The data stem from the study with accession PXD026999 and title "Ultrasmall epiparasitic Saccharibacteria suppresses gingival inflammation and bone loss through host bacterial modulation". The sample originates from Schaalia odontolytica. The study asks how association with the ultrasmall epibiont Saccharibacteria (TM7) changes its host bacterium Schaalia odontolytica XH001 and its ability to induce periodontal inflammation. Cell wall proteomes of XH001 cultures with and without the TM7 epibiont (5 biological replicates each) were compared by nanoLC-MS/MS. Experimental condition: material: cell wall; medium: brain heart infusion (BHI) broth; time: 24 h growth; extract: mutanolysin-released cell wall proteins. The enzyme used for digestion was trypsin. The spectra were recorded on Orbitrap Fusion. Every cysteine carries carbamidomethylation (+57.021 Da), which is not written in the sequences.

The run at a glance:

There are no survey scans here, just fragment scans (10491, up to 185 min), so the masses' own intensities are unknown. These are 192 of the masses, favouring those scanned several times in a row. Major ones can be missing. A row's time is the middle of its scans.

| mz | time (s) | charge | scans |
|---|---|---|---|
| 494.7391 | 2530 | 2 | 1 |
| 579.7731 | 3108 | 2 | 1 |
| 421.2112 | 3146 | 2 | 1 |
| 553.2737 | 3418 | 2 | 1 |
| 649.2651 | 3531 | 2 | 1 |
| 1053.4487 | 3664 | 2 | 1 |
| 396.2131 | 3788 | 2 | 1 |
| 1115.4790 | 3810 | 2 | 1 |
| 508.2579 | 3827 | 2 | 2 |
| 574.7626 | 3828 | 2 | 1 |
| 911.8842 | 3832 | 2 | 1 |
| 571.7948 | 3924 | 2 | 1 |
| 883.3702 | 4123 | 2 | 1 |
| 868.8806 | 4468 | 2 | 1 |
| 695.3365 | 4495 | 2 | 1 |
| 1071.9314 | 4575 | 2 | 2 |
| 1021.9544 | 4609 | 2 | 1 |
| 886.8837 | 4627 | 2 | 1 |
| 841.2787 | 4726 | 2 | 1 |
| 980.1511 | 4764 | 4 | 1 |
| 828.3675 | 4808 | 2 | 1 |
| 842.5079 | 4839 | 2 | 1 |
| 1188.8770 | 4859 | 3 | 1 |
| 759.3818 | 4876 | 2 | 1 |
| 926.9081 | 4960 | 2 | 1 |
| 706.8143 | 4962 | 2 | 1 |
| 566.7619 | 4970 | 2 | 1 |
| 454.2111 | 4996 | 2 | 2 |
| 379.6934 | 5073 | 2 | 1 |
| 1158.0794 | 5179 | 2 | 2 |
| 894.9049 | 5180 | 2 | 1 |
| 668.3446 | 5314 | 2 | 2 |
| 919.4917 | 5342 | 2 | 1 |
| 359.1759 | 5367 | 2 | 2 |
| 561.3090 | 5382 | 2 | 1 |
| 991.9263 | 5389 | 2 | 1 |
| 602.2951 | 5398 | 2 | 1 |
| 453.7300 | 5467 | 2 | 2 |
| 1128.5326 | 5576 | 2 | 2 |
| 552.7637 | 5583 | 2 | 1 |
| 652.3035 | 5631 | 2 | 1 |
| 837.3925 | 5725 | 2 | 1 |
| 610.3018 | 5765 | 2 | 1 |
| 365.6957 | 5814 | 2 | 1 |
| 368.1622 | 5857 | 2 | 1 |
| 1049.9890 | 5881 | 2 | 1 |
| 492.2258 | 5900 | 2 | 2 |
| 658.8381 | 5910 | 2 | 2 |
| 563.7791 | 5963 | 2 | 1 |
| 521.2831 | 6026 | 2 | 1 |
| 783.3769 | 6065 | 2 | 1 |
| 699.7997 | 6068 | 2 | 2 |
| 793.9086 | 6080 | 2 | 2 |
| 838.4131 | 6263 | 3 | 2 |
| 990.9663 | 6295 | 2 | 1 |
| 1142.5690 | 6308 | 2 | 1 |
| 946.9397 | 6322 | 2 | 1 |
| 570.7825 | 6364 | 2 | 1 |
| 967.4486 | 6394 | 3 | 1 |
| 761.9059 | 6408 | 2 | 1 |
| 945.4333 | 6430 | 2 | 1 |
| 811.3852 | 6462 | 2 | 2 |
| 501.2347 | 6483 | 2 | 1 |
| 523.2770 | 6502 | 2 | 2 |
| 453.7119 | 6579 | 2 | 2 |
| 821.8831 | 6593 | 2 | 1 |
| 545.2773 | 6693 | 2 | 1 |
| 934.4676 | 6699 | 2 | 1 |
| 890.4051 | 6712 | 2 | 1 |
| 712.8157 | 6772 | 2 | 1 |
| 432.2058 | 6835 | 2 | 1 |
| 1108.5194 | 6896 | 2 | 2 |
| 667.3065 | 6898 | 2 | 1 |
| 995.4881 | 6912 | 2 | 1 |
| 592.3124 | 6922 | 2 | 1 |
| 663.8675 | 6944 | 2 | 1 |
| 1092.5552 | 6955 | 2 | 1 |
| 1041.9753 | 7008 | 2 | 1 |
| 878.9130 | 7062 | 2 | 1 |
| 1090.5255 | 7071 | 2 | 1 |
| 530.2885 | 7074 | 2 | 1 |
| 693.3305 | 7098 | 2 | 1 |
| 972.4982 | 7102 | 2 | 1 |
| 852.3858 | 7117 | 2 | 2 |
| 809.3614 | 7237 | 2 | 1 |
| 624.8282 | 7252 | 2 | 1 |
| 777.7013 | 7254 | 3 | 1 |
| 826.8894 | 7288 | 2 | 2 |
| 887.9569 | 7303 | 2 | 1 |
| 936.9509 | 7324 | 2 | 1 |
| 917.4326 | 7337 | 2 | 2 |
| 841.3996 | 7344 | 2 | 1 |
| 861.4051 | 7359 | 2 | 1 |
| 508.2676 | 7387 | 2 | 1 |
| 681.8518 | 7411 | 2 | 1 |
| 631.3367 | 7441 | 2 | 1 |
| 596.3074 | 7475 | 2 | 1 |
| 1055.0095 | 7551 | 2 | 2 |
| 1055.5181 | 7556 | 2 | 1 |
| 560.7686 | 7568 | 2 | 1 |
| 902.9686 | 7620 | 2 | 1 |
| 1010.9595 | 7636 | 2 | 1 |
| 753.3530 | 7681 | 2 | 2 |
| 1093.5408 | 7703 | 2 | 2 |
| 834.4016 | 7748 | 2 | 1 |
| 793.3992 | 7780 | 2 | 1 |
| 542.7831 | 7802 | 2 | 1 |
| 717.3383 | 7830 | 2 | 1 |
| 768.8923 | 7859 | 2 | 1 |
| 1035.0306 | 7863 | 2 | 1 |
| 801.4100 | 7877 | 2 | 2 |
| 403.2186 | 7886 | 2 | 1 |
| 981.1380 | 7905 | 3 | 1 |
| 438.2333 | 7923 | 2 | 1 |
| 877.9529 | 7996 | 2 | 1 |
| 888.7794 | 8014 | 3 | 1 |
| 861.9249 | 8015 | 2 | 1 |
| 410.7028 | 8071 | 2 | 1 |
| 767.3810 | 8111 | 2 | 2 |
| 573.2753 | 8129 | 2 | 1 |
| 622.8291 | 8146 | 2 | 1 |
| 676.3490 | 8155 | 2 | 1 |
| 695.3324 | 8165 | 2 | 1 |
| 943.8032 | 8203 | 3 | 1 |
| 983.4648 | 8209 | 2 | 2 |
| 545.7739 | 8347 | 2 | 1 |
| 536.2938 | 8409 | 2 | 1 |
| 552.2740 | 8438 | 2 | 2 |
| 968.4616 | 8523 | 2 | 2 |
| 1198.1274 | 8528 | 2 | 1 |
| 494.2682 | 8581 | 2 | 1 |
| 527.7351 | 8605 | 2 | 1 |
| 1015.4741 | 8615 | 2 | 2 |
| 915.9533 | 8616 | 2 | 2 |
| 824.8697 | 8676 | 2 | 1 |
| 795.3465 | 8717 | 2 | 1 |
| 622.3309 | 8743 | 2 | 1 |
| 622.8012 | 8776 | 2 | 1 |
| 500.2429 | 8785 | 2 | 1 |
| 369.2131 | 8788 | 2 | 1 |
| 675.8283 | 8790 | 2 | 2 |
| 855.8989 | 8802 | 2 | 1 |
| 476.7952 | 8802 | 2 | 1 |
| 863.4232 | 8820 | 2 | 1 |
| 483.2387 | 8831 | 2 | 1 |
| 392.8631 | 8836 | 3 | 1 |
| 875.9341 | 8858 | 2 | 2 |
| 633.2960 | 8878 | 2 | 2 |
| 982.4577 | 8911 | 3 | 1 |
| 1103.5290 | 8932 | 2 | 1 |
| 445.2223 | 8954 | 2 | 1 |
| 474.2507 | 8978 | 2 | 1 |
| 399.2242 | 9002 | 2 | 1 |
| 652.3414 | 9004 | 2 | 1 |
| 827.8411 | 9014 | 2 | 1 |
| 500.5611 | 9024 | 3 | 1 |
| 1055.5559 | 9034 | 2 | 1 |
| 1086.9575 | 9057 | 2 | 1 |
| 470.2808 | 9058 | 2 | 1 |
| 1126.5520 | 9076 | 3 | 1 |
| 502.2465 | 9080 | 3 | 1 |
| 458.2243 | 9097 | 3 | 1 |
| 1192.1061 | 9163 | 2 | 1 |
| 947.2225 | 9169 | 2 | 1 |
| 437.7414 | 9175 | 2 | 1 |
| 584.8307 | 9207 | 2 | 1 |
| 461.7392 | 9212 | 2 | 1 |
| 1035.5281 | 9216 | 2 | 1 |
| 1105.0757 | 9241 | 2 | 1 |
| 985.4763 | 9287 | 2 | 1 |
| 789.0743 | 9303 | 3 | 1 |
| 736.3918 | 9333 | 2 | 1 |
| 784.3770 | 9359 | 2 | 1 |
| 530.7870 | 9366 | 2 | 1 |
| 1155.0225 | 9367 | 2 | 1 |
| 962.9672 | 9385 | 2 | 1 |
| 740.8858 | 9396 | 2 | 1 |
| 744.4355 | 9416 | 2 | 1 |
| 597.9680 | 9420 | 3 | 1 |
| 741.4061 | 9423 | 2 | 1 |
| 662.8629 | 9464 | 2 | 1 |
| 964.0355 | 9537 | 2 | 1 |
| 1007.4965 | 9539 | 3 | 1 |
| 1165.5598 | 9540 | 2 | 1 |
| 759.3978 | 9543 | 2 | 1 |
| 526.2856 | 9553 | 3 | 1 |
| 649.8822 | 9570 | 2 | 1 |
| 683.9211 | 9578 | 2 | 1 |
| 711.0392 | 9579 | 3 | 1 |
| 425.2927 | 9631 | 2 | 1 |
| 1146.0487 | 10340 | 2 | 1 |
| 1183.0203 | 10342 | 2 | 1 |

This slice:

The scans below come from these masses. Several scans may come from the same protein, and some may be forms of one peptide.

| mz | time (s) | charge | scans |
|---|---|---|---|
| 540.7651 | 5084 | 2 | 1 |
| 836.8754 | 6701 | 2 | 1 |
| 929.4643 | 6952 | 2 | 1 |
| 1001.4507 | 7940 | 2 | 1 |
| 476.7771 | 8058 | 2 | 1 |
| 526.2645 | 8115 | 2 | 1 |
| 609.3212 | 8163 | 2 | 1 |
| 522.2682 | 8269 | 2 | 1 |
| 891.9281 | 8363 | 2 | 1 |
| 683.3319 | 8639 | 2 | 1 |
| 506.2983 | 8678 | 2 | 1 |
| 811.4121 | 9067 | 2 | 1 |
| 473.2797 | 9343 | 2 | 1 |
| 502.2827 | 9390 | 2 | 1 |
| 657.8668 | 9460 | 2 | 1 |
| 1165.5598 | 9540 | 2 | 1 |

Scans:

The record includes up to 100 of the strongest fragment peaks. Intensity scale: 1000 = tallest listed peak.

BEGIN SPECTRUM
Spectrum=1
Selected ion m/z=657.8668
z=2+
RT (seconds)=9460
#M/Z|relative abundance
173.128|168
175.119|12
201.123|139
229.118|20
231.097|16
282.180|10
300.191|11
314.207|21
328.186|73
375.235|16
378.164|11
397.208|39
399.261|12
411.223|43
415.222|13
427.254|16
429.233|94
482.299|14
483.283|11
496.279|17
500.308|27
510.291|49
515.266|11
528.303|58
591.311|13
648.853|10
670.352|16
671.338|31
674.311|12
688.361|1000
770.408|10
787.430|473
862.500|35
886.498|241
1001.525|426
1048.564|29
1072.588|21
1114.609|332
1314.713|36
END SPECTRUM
Best candidate: SILDVVPSETVR
ID confidence: high, 99%
From: ACP S-malonyltransferase (APY09_06880, A0A0V8RSX2)
Peak assignments:
- a2, 173.128
- y1, 175.119
- b2, 201.123
- int. LD, 229.118
- int. ET, 231.097
- b3, 314.207
- int. LDV, 328.186
- y3, 375.235
- b4-H2O, 411.223
- int. LDVV, 427.254
- b4, 429.233
- a5, 500.308
- b5-H2O, 510.291
- b5, 528.303
- y5, 591.311
- y6-H2O, 670.352
- y6-NH3, 671.338
- y6, 688.361
- y7-NH3, 770.408
- y7, 787.430
- y8, 886.498
- y9, 1001.525
- y10, 1114.609

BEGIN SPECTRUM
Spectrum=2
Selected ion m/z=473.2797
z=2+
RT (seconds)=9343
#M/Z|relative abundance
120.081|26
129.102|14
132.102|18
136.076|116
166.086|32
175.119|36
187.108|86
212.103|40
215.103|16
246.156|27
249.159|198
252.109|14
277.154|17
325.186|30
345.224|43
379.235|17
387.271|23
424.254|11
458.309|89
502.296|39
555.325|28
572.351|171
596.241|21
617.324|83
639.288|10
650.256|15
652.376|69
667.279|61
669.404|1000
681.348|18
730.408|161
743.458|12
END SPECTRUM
Best candidate: YIPNLVAR
ID confidence: high, 99%
From: ACP S-malonyltransferase (APY09_06880, A0A0V8RSX2)
Peak assignments:
- imm Y, 136.076
- y1, 175.119
- int. PN, 212.103
- y2, 246.156
- a2, 249.159
- b2, 277.154
- int. IPN, 325.186
- y3, 345.224
- int. PNLV, 424.254
- y4, 458.309
- y5-NH3, 555.325
- y5, 572.351
- y6-NH3, 652.376
- y6, 669.404

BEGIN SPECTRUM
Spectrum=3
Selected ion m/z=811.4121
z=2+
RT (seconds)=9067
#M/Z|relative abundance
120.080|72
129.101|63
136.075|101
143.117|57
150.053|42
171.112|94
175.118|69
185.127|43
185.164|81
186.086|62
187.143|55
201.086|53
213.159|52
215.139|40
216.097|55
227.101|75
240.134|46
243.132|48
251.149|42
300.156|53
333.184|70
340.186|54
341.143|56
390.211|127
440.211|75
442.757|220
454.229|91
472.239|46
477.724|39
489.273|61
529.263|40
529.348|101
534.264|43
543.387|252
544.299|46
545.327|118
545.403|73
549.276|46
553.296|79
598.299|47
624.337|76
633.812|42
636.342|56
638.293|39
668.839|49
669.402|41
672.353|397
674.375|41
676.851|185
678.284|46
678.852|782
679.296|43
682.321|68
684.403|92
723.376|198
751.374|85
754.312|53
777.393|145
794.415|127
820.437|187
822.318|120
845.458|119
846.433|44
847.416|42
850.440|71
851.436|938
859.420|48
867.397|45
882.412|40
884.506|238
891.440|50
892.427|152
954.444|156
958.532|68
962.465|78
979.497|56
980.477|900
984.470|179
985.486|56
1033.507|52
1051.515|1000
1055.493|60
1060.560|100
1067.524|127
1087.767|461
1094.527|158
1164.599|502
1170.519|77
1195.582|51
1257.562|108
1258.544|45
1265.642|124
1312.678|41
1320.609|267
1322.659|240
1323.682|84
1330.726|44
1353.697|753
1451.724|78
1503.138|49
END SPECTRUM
Best candidate: VAEGTLAEGASFVGTGR
ID confidence: high, 99%
From: ACP S-malonyltransferase (APY09_06880, A0A0V8RSX2)
Peak assignments:
- imm F, 120.080
- a2, 143.117
- b2, 171.112
- y1, 175.118
- int. GAS, 216.097
- b3, 300.156
- y3, 333.184
- y4, 390.211
- b5-H2O, 440.211
- y5, 489.273
- b6-H2O, 553.296
- b7-H2O, 624.337
- y6, 636.342
- y7, 723.376
- y8-NH3, 777.393
- y8, 794.415
- y9, 851.436
- y10-H2O, 962.465
- y10, 980.477
- y11-H2O, 1033.507
- y11, 1051.515
- y12, 1164.599
- y13, 1265.642
- y14, 1322.659
- y15, 1451.724

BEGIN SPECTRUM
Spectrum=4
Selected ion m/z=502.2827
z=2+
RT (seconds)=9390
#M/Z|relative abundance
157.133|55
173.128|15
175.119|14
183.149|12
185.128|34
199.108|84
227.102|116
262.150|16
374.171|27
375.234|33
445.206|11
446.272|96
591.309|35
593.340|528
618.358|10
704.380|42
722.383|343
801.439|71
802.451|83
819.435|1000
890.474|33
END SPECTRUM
Best candidate: LAPEFALSR
ID confidence: high, 99%
From: ACP S-malonyltransferase (APY09_06880, A0A0V8RSX2)
Peak assignments:
- a2, 157.133
- y1, 175.119
- b2, 185.128
- int. PE-CO, 199.108
- int. PE, 227.102
- y2, 262.150
- int. PEF, 374.171
- y3, 375.234
- int. APEF, 445.206
- y4, 446.272
- y5, 593.340
- y6, 722.383
- y7, 819.435
- y8, 890.474

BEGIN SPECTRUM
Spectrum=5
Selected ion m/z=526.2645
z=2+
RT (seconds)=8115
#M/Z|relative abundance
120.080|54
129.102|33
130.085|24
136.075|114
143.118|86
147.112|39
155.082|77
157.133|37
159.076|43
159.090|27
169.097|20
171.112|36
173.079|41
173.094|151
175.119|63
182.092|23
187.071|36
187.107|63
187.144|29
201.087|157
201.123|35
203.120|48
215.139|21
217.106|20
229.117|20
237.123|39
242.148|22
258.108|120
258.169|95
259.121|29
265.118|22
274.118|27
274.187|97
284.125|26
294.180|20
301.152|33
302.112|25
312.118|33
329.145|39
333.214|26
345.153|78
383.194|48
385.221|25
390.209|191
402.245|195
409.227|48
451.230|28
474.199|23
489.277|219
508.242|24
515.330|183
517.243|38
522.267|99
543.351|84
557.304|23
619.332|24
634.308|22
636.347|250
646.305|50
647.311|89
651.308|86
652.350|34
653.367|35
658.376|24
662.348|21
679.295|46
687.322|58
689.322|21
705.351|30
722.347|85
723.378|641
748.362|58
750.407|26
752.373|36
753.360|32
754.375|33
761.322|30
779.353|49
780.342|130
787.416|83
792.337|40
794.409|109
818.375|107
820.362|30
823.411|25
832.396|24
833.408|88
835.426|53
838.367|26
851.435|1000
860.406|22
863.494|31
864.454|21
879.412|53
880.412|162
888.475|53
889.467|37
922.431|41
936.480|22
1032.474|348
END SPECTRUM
Compared with scan 3, this peptide measures about 570.30 Da lighter. The peaks in common include scan 3's y1, y4, y5, y6, y7, y8 and y9.
Best candidate: AEGASFVGTGR
ID confidence: high, 99%
From: ACP S-malonyltransferase (APY09_06880, A0A0V8RSX2)
Peak assignments:
- imm F, 120.080
- int. AS, 159.076
- a2, 173.094
- y1, 175.119
- int. EG, 187.071
- b2, 201.087
- b3, 258.108
- a4, 301.152
- b4, 329.145
- y4, 390.209
- y5, 489.277
- y6, 636.347
- y7, 723.378
- y8, 794.409
- y9, 851.435

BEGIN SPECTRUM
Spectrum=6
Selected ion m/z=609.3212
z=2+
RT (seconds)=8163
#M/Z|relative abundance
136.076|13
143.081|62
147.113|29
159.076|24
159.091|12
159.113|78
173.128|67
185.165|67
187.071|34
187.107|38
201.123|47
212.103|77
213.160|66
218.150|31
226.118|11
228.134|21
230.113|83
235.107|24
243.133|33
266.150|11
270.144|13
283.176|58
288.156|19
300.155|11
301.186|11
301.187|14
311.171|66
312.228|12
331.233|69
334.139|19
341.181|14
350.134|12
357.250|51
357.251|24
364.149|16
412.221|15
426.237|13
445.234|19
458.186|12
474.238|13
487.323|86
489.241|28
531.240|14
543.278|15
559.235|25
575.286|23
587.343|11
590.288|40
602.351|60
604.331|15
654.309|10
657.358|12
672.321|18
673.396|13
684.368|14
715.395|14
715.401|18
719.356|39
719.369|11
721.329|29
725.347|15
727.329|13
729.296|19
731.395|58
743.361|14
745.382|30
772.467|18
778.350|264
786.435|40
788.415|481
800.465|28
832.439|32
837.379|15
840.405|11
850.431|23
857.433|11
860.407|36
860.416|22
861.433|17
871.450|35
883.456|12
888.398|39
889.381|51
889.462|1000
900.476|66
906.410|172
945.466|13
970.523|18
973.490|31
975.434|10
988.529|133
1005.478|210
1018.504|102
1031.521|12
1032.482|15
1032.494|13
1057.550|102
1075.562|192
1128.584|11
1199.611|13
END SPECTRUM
Best candidate: AASVTGEDGVLAK
ID confidence: high, 99%
From: ACP S-malonyltransferase (APY09_06880, A0A0V8RSX2)
Peak assignments:
- b2, 143.081
- y1, 147.113
- int. AS, 159.076
- int. SV-CO, 159.113
- int. VL-CO, 185.165
- int. GE, 187.071
- int. SV, 187.107
- y2-NH3, 201.123
- b3-H2O, 212.103
- int. VL, 213.160
- y2, 218.150
- b3, 230.113
- int. SVT-H2O, 270.144
- int. SVT, 288.156
- b4-H2O, 311.171
- y3, 331.233
- b5-H2O, 412.221
- y9++, 445.234
- y5, 487.323
- y6, 602.351
- y7, 731.395
- y8, 788.415
- y9-H2O, 871.450
- y9, 889.462
- y10-H2O, 970.523
- y10, 988.529
- y11-H2O, 1057.550
- y11, 1075.562
- y12-H2O, 1128.584

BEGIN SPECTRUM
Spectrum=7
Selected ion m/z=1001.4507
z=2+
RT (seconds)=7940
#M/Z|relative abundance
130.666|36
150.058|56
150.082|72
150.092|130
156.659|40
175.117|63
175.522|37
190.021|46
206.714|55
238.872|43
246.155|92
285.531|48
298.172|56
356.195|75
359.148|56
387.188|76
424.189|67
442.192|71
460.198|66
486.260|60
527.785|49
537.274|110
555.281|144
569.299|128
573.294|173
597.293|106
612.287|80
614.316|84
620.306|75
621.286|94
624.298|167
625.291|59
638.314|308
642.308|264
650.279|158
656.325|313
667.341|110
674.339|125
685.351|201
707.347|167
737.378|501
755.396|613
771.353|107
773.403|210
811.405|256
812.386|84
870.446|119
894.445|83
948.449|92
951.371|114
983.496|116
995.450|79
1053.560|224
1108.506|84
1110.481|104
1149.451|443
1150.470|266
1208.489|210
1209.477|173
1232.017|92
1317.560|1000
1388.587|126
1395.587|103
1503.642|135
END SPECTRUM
Best candidate: SELGLNAPAPTGEDSSDDAR
ID confidence: fairly high, 90%
From: ACP S-malonyltransferase (APY09_06880, A0A0V8RSX2)
Peak assignments:
- y1, 175.117
- y2, 246.155
- int. GLNA, 356.195
- b4, 387.188
- b6-NH3, 597.293
- b6, 614.316
- y6, 650.279
- b7-H2O, 667.341
- b7, 685.351
- y9, 951.371
- y11, 1149.451
- y13, 1317.560
- y14, 1388.587

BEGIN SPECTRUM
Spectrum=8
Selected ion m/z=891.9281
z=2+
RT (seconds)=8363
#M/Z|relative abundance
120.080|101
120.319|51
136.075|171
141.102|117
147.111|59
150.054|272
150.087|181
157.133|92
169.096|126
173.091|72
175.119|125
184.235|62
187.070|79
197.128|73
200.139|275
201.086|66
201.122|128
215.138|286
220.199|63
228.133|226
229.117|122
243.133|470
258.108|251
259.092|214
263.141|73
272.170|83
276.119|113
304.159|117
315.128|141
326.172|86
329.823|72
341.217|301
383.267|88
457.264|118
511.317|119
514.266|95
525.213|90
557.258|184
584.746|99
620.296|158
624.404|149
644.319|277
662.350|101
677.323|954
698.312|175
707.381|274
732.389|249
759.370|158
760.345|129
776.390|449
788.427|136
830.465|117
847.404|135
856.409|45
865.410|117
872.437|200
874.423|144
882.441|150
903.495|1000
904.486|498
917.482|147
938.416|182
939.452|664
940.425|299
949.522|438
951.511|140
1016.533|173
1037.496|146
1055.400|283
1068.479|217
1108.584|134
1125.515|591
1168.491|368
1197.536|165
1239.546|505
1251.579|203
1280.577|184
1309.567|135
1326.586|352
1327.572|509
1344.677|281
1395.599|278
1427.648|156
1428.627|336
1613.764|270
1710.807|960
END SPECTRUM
Best candidate: LELTSNGEYVGSTQER
ID confidence: high, 99%
From: ACP S-malonyltransferase (APY09_06880, A0A0V8RSX2)
Peak assignments:
- imm Y, 136.075
- y1, 175.119
- a2, 215.138
- b2, 243.133
- y2, 304.159
- b4, 457.264
- y5, 620.296
- y6, 677.323
- y7-NH3, 759.370
- y7, 776.390
- y8, 939.452
- y9, 1068.479
- y10, 1125.515
- y11, 1239.546
- y12-NH3, 1309.567
- y12, 1326.586
- y13, 1427.648

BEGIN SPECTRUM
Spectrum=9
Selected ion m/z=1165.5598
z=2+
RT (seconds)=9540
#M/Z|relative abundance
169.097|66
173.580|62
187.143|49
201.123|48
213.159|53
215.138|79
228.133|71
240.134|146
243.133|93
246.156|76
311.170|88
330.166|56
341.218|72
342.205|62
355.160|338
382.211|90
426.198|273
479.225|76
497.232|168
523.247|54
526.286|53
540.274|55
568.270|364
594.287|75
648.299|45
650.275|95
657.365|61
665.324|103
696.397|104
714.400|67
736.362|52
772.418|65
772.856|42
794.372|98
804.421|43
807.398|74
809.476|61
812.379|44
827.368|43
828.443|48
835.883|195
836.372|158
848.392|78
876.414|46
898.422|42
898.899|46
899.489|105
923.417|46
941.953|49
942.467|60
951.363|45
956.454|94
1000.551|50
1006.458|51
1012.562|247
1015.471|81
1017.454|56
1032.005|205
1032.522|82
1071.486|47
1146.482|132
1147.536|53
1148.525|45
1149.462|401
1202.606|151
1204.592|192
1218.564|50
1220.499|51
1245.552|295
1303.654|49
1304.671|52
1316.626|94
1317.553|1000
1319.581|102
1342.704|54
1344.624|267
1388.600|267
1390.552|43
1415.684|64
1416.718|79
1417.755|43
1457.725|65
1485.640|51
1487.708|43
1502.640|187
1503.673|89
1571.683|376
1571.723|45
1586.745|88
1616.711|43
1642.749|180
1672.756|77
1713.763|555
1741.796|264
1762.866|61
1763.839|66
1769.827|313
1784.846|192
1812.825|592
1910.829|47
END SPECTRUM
Best candidate: TILSELGLNAPAPTGEDSSDDAR with an M+1 precursor
ID confidence: high, 99%
From: ACP S-malonyltransferase (APY09_06880, A0A0V8RSX2)
Peak assignments:
- a2, 187.143
- b2, 215.138
- int. APA, 240.134
- y2, 246.156
- int. LSE, 330.166
- b5-H2O, 526.286
- y6, 650.275
- b7-H2O, 696.397
- b7, 714.400
- b8-H2O, 809.476
- y9, 951.363
- b10, 1012.562
- y11, 1149.462
- y12, 1220.499
- y13, 1317.553
- y14, 1388.600
- b15-H2O, 1417.755
- y15, 1502.640
- y17, 1672.756

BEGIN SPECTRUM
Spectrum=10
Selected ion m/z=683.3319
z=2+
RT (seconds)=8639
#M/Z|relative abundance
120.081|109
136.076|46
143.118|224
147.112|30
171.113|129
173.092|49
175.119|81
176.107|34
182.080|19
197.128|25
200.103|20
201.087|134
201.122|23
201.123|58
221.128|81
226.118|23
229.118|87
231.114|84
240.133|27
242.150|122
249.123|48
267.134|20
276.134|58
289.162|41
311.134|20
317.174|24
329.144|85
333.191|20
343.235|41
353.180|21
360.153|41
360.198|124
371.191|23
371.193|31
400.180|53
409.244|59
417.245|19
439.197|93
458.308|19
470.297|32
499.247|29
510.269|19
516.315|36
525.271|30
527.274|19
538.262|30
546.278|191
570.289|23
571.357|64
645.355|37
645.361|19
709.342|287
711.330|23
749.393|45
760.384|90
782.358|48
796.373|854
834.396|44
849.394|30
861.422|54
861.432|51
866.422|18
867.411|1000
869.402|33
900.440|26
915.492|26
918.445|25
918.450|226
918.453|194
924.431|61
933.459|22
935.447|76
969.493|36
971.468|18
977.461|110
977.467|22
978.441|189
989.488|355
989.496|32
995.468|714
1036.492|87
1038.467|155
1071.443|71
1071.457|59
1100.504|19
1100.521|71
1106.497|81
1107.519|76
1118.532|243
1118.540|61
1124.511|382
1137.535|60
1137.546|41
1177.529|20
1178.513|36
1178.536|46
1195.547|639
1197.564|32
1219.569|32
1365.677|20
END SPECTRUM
Best candidate: AVAEQASYWANR
ID confidence: high, 99%
From: ACP S-malonyltransferase (APY09_06880, A0A0V8RSX2)
Peak assignments:
- imm Y, 136.076
- a2, 143.118
- b2, 171.113
- int. AE-CO, 173.092
- y1, 175.119
- int. QA, 200.103
- int. AE, 201.087
- b3, 242.150
- y2, 289.162
- int. AEQ-H2O, 311.134
- int. AEQ, 329.144
- b4-H2O, 353.180
- y3, 360.198
- b4, 371.193
- int. AEQA, 400.180
- b5, 499.247
- y4, 546.278
- b6, 570.289
- y5, 709.342
- y6, 796.373
- y7-H2O, 849.394
- y7, 867.411
- y8-H2O, 977.461
- y8-NH3, 978.441
- y8, 995.468
- y9-H2O, 1106.497
- y9, 1124.511
- y10-H2O, 1177.529
- y10-NH3, 1178.513
- y10, 1195.547

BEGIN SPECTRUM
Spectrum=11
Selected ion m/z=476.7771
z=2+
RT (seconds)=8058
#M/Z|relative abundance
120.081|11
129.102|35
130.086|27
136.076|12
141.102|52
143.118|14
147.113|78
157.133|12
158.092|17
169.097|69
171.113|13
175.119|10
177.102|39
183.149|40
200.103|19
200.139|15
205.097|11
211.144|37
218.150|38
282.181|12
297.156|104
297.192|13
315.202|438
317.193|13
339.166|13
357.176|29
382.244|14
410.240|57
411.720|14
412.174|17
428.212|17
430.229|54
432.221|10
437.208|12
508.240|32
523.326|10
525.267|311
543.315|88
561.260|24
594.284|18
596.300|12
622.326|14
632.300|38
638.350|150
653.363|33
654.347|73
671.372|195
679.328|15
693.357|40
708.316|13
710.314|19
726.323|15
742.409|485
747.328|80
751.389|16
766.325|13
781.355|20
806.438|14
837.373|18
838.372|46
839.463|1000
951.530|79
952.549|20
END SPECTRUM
Best candidate: IPAQIDPAK
ID confidence: high, 99%
From: ACP S-malonyltransferase (APY09_06880, A0A0V8RSX2)
Peak assignments:
- y1-H2O, 129.102
- y1-NH3, 130.086
- int. PA-CO, 141.102
- y1, 147.113
- int. PA, 169.097
- a2, 183.149
- int. AQ, 200.103
- y2-H2O, 200.139
- b2, 211.144
- y2, 218.150
- b3, 282.181
- int. PAQ, 297.156
- y3-H2O, 297.192
- y3, 315.202
- int. QID, 357.176
- a4, 382.244
- b4, 410.240
- y8-NH3++, 411.720
- int. AQID, 428.212
- y4, 430.229
- b5, 523.326
- int. PAQID, 525.267
- y5, 543.315
- b6, 638.350
- y6-H2O, 653.363
- y6-NH3, 654.347
- y6, 671.372
- y7, 742.409
- b8, 806.438
- y8, 839.463
- precursor, 952.549

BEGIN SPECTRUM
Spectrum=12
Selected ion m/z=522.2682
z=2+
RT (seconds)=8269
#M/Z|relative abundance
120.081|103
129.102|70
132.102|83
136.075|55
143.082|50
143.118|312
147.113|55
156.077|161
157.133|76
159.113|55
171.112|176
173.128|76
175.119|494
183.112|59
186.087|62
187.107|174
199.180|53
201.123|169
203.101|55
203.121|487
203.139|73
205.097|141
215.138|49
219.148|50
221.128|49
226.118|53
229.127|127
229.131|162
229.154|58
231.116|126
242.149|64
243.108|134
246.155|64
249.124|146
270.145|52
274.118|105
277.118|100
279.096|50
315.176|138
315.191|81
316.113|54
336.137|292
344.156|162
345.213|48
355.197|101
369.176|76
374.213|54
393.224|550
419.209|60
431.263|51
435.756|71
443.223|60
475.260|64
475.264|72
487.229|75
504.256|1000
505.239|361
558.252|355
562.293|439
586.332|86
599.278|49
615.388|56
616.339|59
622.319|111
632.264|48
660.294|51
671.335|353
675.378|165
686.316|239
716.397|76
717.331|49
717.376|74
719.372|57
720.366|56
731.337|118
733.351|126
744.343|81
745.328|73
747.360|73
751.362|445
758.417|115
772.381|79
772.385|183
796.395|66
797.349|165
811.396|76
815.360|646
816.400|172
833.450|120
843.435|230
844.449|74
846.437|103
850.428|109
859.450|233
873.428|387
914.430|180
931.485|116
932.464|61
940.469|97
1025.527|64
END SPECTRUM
Best candidate: GITTIDVTSH
ID confidence: fairly high, 90%
From: ACP S-malonyltransferase (APY09_06880, A0A0V8RSX2)
Peak assignments:
- a2, 143.118
- y1, 156.077
- b2, 171.112
- y2, 243.108
- y3, 344.156
- b4-H2O, 355.197
- y4, 443.223
- y5, 558.252
- y6, 671.335
- y7, 772.385
- y8, 873.428

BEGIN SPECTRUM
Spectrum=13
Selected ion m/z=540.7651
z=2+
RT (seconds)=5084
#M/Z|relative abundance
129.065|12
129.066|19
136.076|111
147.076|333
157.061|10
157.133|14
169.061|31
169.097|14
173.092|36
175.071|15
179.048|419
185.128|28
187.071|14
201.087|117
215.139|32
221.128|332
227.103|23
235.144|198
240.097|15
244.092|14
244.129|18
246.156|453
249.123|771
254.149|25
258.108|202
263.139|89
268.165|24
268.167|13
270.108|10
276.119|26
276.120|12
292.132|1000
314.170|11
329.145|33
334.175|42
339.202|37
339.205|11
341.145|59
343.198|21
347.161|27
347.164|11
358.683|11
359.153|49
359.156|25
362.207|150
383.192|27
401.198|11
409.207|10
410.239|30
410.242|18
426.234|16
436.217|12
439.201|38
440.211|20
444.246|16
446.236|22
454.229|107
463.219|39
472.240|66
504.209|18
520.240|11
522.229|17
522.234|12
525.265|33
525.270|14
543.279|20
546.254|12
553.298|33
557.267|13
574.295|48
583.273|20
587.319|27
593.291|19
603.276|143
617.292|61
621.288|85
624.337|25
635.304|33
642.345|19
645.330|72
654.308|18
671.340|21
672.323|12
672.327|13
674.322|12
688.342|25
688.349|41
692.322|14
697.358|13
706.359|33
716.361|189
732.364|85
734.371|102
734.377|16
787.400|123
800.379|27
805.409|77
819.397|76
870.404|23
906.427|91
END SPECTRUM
Best candidate: YVAEGTLAEGA
ID confidence: high, 99%
From: ACP S-malonyltransferase (APY09_06880, A0A0V8RSX2)
Peak assignments:
- y2-H2O, 129.066
- imm Y, 136.076
- y2, 147.076
- a2, 235.144
- y3-H2O, 258.108
- b2, 263.139
- y3, 276.119
- int. LAE, 314.170
- y4-H2O, 329.145
- b3, 334.175
- int. GTLA, 343.198
- int. AEGT, 359.156
- b4, 463.219
- b5, 520.240
- y6-H2O, 543.279
- a6, 593.291
- b6-H2O, 603.276
- b6, 621.288
- b7-H2O, 716.361
- b7, 734.371
- b8-H2O, 787.400
- y9-H2O, 800.379
- b8, 805.409

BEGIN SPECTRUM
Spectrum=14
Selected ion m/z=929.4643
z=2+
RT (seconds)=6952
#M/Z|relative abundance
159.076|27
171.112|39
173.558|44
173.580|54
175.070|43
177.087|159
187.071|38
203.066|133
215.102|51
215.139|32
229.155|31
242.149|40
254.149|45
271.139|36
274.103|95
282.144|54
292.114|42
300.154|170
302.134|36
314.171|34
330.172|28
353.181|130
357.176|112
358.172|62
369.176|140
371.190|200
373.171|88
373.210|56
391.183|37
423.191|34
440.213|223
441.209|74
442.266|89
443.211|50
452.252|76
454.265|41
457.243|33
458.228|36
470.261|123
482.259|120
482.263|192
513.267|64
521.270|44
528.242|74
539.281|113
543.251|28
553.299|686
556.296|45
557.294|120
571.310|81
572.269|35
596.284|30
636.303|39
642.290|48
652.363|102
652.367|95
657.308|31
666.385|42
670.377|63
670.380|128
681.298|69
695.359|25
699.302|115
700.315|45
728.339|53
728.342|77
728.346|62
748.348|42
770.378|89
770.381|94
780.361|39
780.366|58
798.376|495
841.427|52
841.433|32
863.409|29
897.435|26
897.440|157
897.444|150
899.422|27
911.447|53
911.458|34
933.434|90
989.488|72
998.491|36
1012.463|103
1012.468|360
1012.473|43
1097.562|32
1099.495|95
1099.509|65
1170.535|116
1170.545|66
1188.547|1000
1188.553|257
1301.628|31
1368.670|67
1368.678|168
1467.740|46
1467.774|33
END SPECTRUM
Best candidate: EGIAVSLPSAGGASGGGVVDSA
ID confidence: high, 99%
From: ACP S-malonyltransferase (APY09_06880, A0A0V8RSX2)
Peak assignments:
- a2, 159.076
- y2, 177.087
- b2, 187.071
- int. GIA, 242.149
- int. GGGV, 271.139
- y3-H2O, 274.103
- b3-H2O, 282.144
- y3, 292.114
- b3, 300.154
- int. VDS, 302.134
- int. VVD, 314.171
- b4-H2O, 353.181
- b4, 371.190
- y4-H2O, 373.171
- y4, 391.183
- int. PSAGGA, 441.209
- a5, 442.266
- b5-H2O, 452.252
- b5, 470.261
- b6-H2O, 539.281
- b6, 557.294
- b7-H2O, 652.367
- b7, 670.377
- y9, 748.348
- y12, 933.434
- y15-H2O, 1170.535
- y15, 1188.547
- y16, 1301.628
- b17, 1368.678
- b18, 1467.740

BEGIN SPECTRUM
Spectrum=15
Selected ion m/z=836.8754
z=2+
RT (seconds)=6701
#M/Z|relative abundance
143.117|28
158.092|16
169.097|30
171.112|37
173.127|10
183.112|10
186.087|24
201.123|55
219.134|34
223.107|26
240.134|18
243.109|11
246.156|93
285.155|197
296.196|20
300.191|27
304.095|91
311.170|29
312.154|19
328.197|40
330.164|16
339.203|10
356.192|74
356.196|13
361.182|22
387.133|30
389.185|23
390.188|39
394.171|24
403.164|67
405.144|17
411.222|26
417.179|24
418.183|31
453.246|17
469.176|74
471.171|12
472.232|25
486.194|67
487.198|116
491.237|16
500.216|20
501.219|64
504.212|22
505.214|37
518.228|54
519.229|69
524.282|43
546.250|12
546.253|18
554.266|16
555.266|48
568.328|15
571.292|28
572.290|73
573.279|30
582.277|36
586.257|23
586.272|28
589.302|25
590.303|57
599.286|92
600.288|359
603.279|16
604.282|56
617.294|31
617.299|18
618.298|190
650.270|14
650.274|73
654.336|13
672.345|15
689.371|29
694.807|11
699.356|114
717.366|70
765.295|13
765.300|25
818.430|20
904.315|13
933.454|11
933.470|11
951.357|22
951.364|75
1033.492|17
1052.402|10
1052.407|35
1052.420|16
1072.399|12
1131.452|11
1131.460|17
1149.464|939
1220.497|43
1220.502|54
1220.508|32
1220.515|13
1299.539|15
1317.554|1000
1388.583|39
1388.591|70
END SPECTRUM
Compared with scan 7, this peptide measures about 329.15 Da lighter. The peaks in common include scan 7's y2, y6, y9, y11, y13 and y14. Shifted by that mass: that scan's b7 to 356.192 (b4 here).
Best candidate: GLNAPAPTGEDSSDDAR
ID confidence: high, 99%
From: ACP S-malonyltransferase (APY09_06880, A0A0V8RSX2)
Peak assignments:
- a2, 143.117
- y1-NH3, 158.092
- int. AP, 169.097
- b2, 171.112
- int. NA, 186.087
- int. APA, 240.134
- y2, 246.156
- b3, 285.155
- a4, 328.197
- b4, 356.192
- y3, 361.182
- b5, 453.246
- b6, 524.282
- y6, 650.274
- y7, 765.300
- y9, 951.364
- y10, 1052.407
- y11-H2O, 1131.452
- y11, 1149.464
- y12, 1220.502
- y13-H2O, 1299.539
- y13, 1317.554
- y14, 1388.591

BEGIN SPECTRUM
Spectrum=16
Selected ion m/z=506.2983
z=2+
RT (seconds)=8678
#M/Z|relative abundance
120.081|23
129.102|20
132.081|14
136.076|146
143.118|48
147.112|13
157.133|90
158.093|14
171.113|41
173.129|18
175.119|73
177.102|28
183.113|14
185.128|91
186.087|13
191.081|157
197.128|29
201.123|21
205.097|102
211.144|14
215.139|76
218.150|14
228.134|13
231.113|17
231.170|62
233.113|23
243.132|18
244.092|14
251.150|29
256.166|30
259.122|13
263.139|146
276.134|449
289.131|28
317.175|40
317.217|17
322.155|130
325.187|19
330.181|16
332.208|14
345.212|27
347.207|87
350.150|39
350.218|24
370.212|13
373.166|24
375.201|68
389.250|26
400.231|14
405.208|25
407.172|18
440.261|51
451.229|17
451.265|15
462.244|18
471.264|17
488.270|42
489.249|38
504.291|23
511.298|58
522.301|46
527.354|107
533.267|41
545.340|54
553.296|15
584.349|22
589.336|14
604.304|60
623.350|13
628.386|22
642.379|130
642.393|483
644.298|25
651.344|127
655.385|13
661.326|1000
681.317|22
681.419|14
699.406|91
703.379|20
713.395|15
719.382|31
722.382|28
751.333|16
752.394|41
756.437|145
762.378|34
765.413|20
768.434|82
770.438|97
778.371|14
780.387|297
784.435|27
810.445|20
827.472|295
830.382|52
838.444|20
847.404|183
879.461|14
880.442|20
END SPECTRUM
Best candidate: ALANPGVLTR
ID confidence: fairly high, 90%
From: ACP S-malonyltransferase (APY09_06880, A0A0V8RSX2)
Peak assignments:
- a2, 157.133
- y1-NH3, 158.093
- y1, 175.119
- b2, 185.128
- b3, 256.166
- b4, 370.212
- y3, 389.250
- y5, 545.340
- b7, 623.350
- y6, 642.393
- y7, 756.437
- y8-NH3, 810.445
- y8, 827.472

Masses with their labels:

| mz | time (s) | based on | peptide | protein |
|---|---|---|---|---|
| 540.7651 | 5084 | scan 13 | YVAEGTLAEGA | ACP S-malonyltransferase (A0A0V8RSX2) |
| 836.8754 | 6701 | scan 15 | GLNAPAPTGEDSSDDAR | ACP S-malonyltransferase (A0A0V8RSX2) |
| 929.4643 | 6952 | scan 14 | EGIAVSLPSAGGASGGGVVDSA | ACP S-malonyltransferase (A0A0V8RSX2) |
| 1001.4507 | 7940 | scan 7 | SELGLNAPAPTGEDSSDDAR | ACP S-malonyltransferase (A0A0V8RSX2) |
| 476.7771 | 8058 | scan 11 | IPAQIDPAK | ACP S-malonyltransferase (A0A0V8RSX2) |
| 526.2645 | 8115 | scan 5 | AEGASFVGTGR | ACP S-malonyltransferase (A0A0V8RSX2) |
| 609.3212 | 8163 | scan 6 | AASVTGEDGVLAK | ACP S-malonyltransferase (A0A0V8RSX2) |
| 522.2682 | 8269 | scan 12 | GITTIDVTSH | ACP S-malonyltransferase (A0A0V8RSX2) |
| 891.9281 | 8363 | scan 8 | LELTSNGEYVGSTQER | ACP S-malonyltransferase (A0A0V8RSX2) |
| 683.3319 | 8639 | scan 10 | AVAEQASYWANR | ACP S-malonyltransferase (A0A0V8RSX2) |
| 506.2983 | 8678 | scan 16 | ALANPGVLTR | ACP S-malonyltransferase (A0A0V8RSX2) |
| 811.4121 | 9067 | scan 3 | VAEGTLAEGASFVGTGR | ACP S-malonyltransferase (A0A0V8RSX2) |
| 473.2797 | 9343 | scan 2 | YIPNLVAR | ACP S-malonyltransferase (A0A0V8RSX2) |
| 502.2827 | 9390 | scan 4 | LAPEFALSR | ACP S-malonyltransferase (A0A0V8RSX2) |
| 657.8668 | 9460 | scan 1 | SILDVVPSETVR | ACP S-malonyltransferase (A0A0V8RSX2) |
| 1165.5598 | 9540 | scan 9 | TILSELGLNAPAPTGEDSSDDAR with an M+1 precursor | ACP S-malonyltransferase (A0A0V8RSX2) |

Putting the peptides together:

- Scans 1, 2, 3, 4, 5, 6, 7, 8, 9, 10, 11, 12, 13, 14, 15 and 16: 16 peptides of ACP S-malonyltransferase (APY09_06880, A0A0V8RSX2). These scans cover residues 1112-1121, 1138-1153, 1563-1571, 1576-1583, 1594-1605, 1617-1626, 1688-1696, 1941-1962, 1968-1980, 1984-2006 and 2049-2078 of its 3075 residues.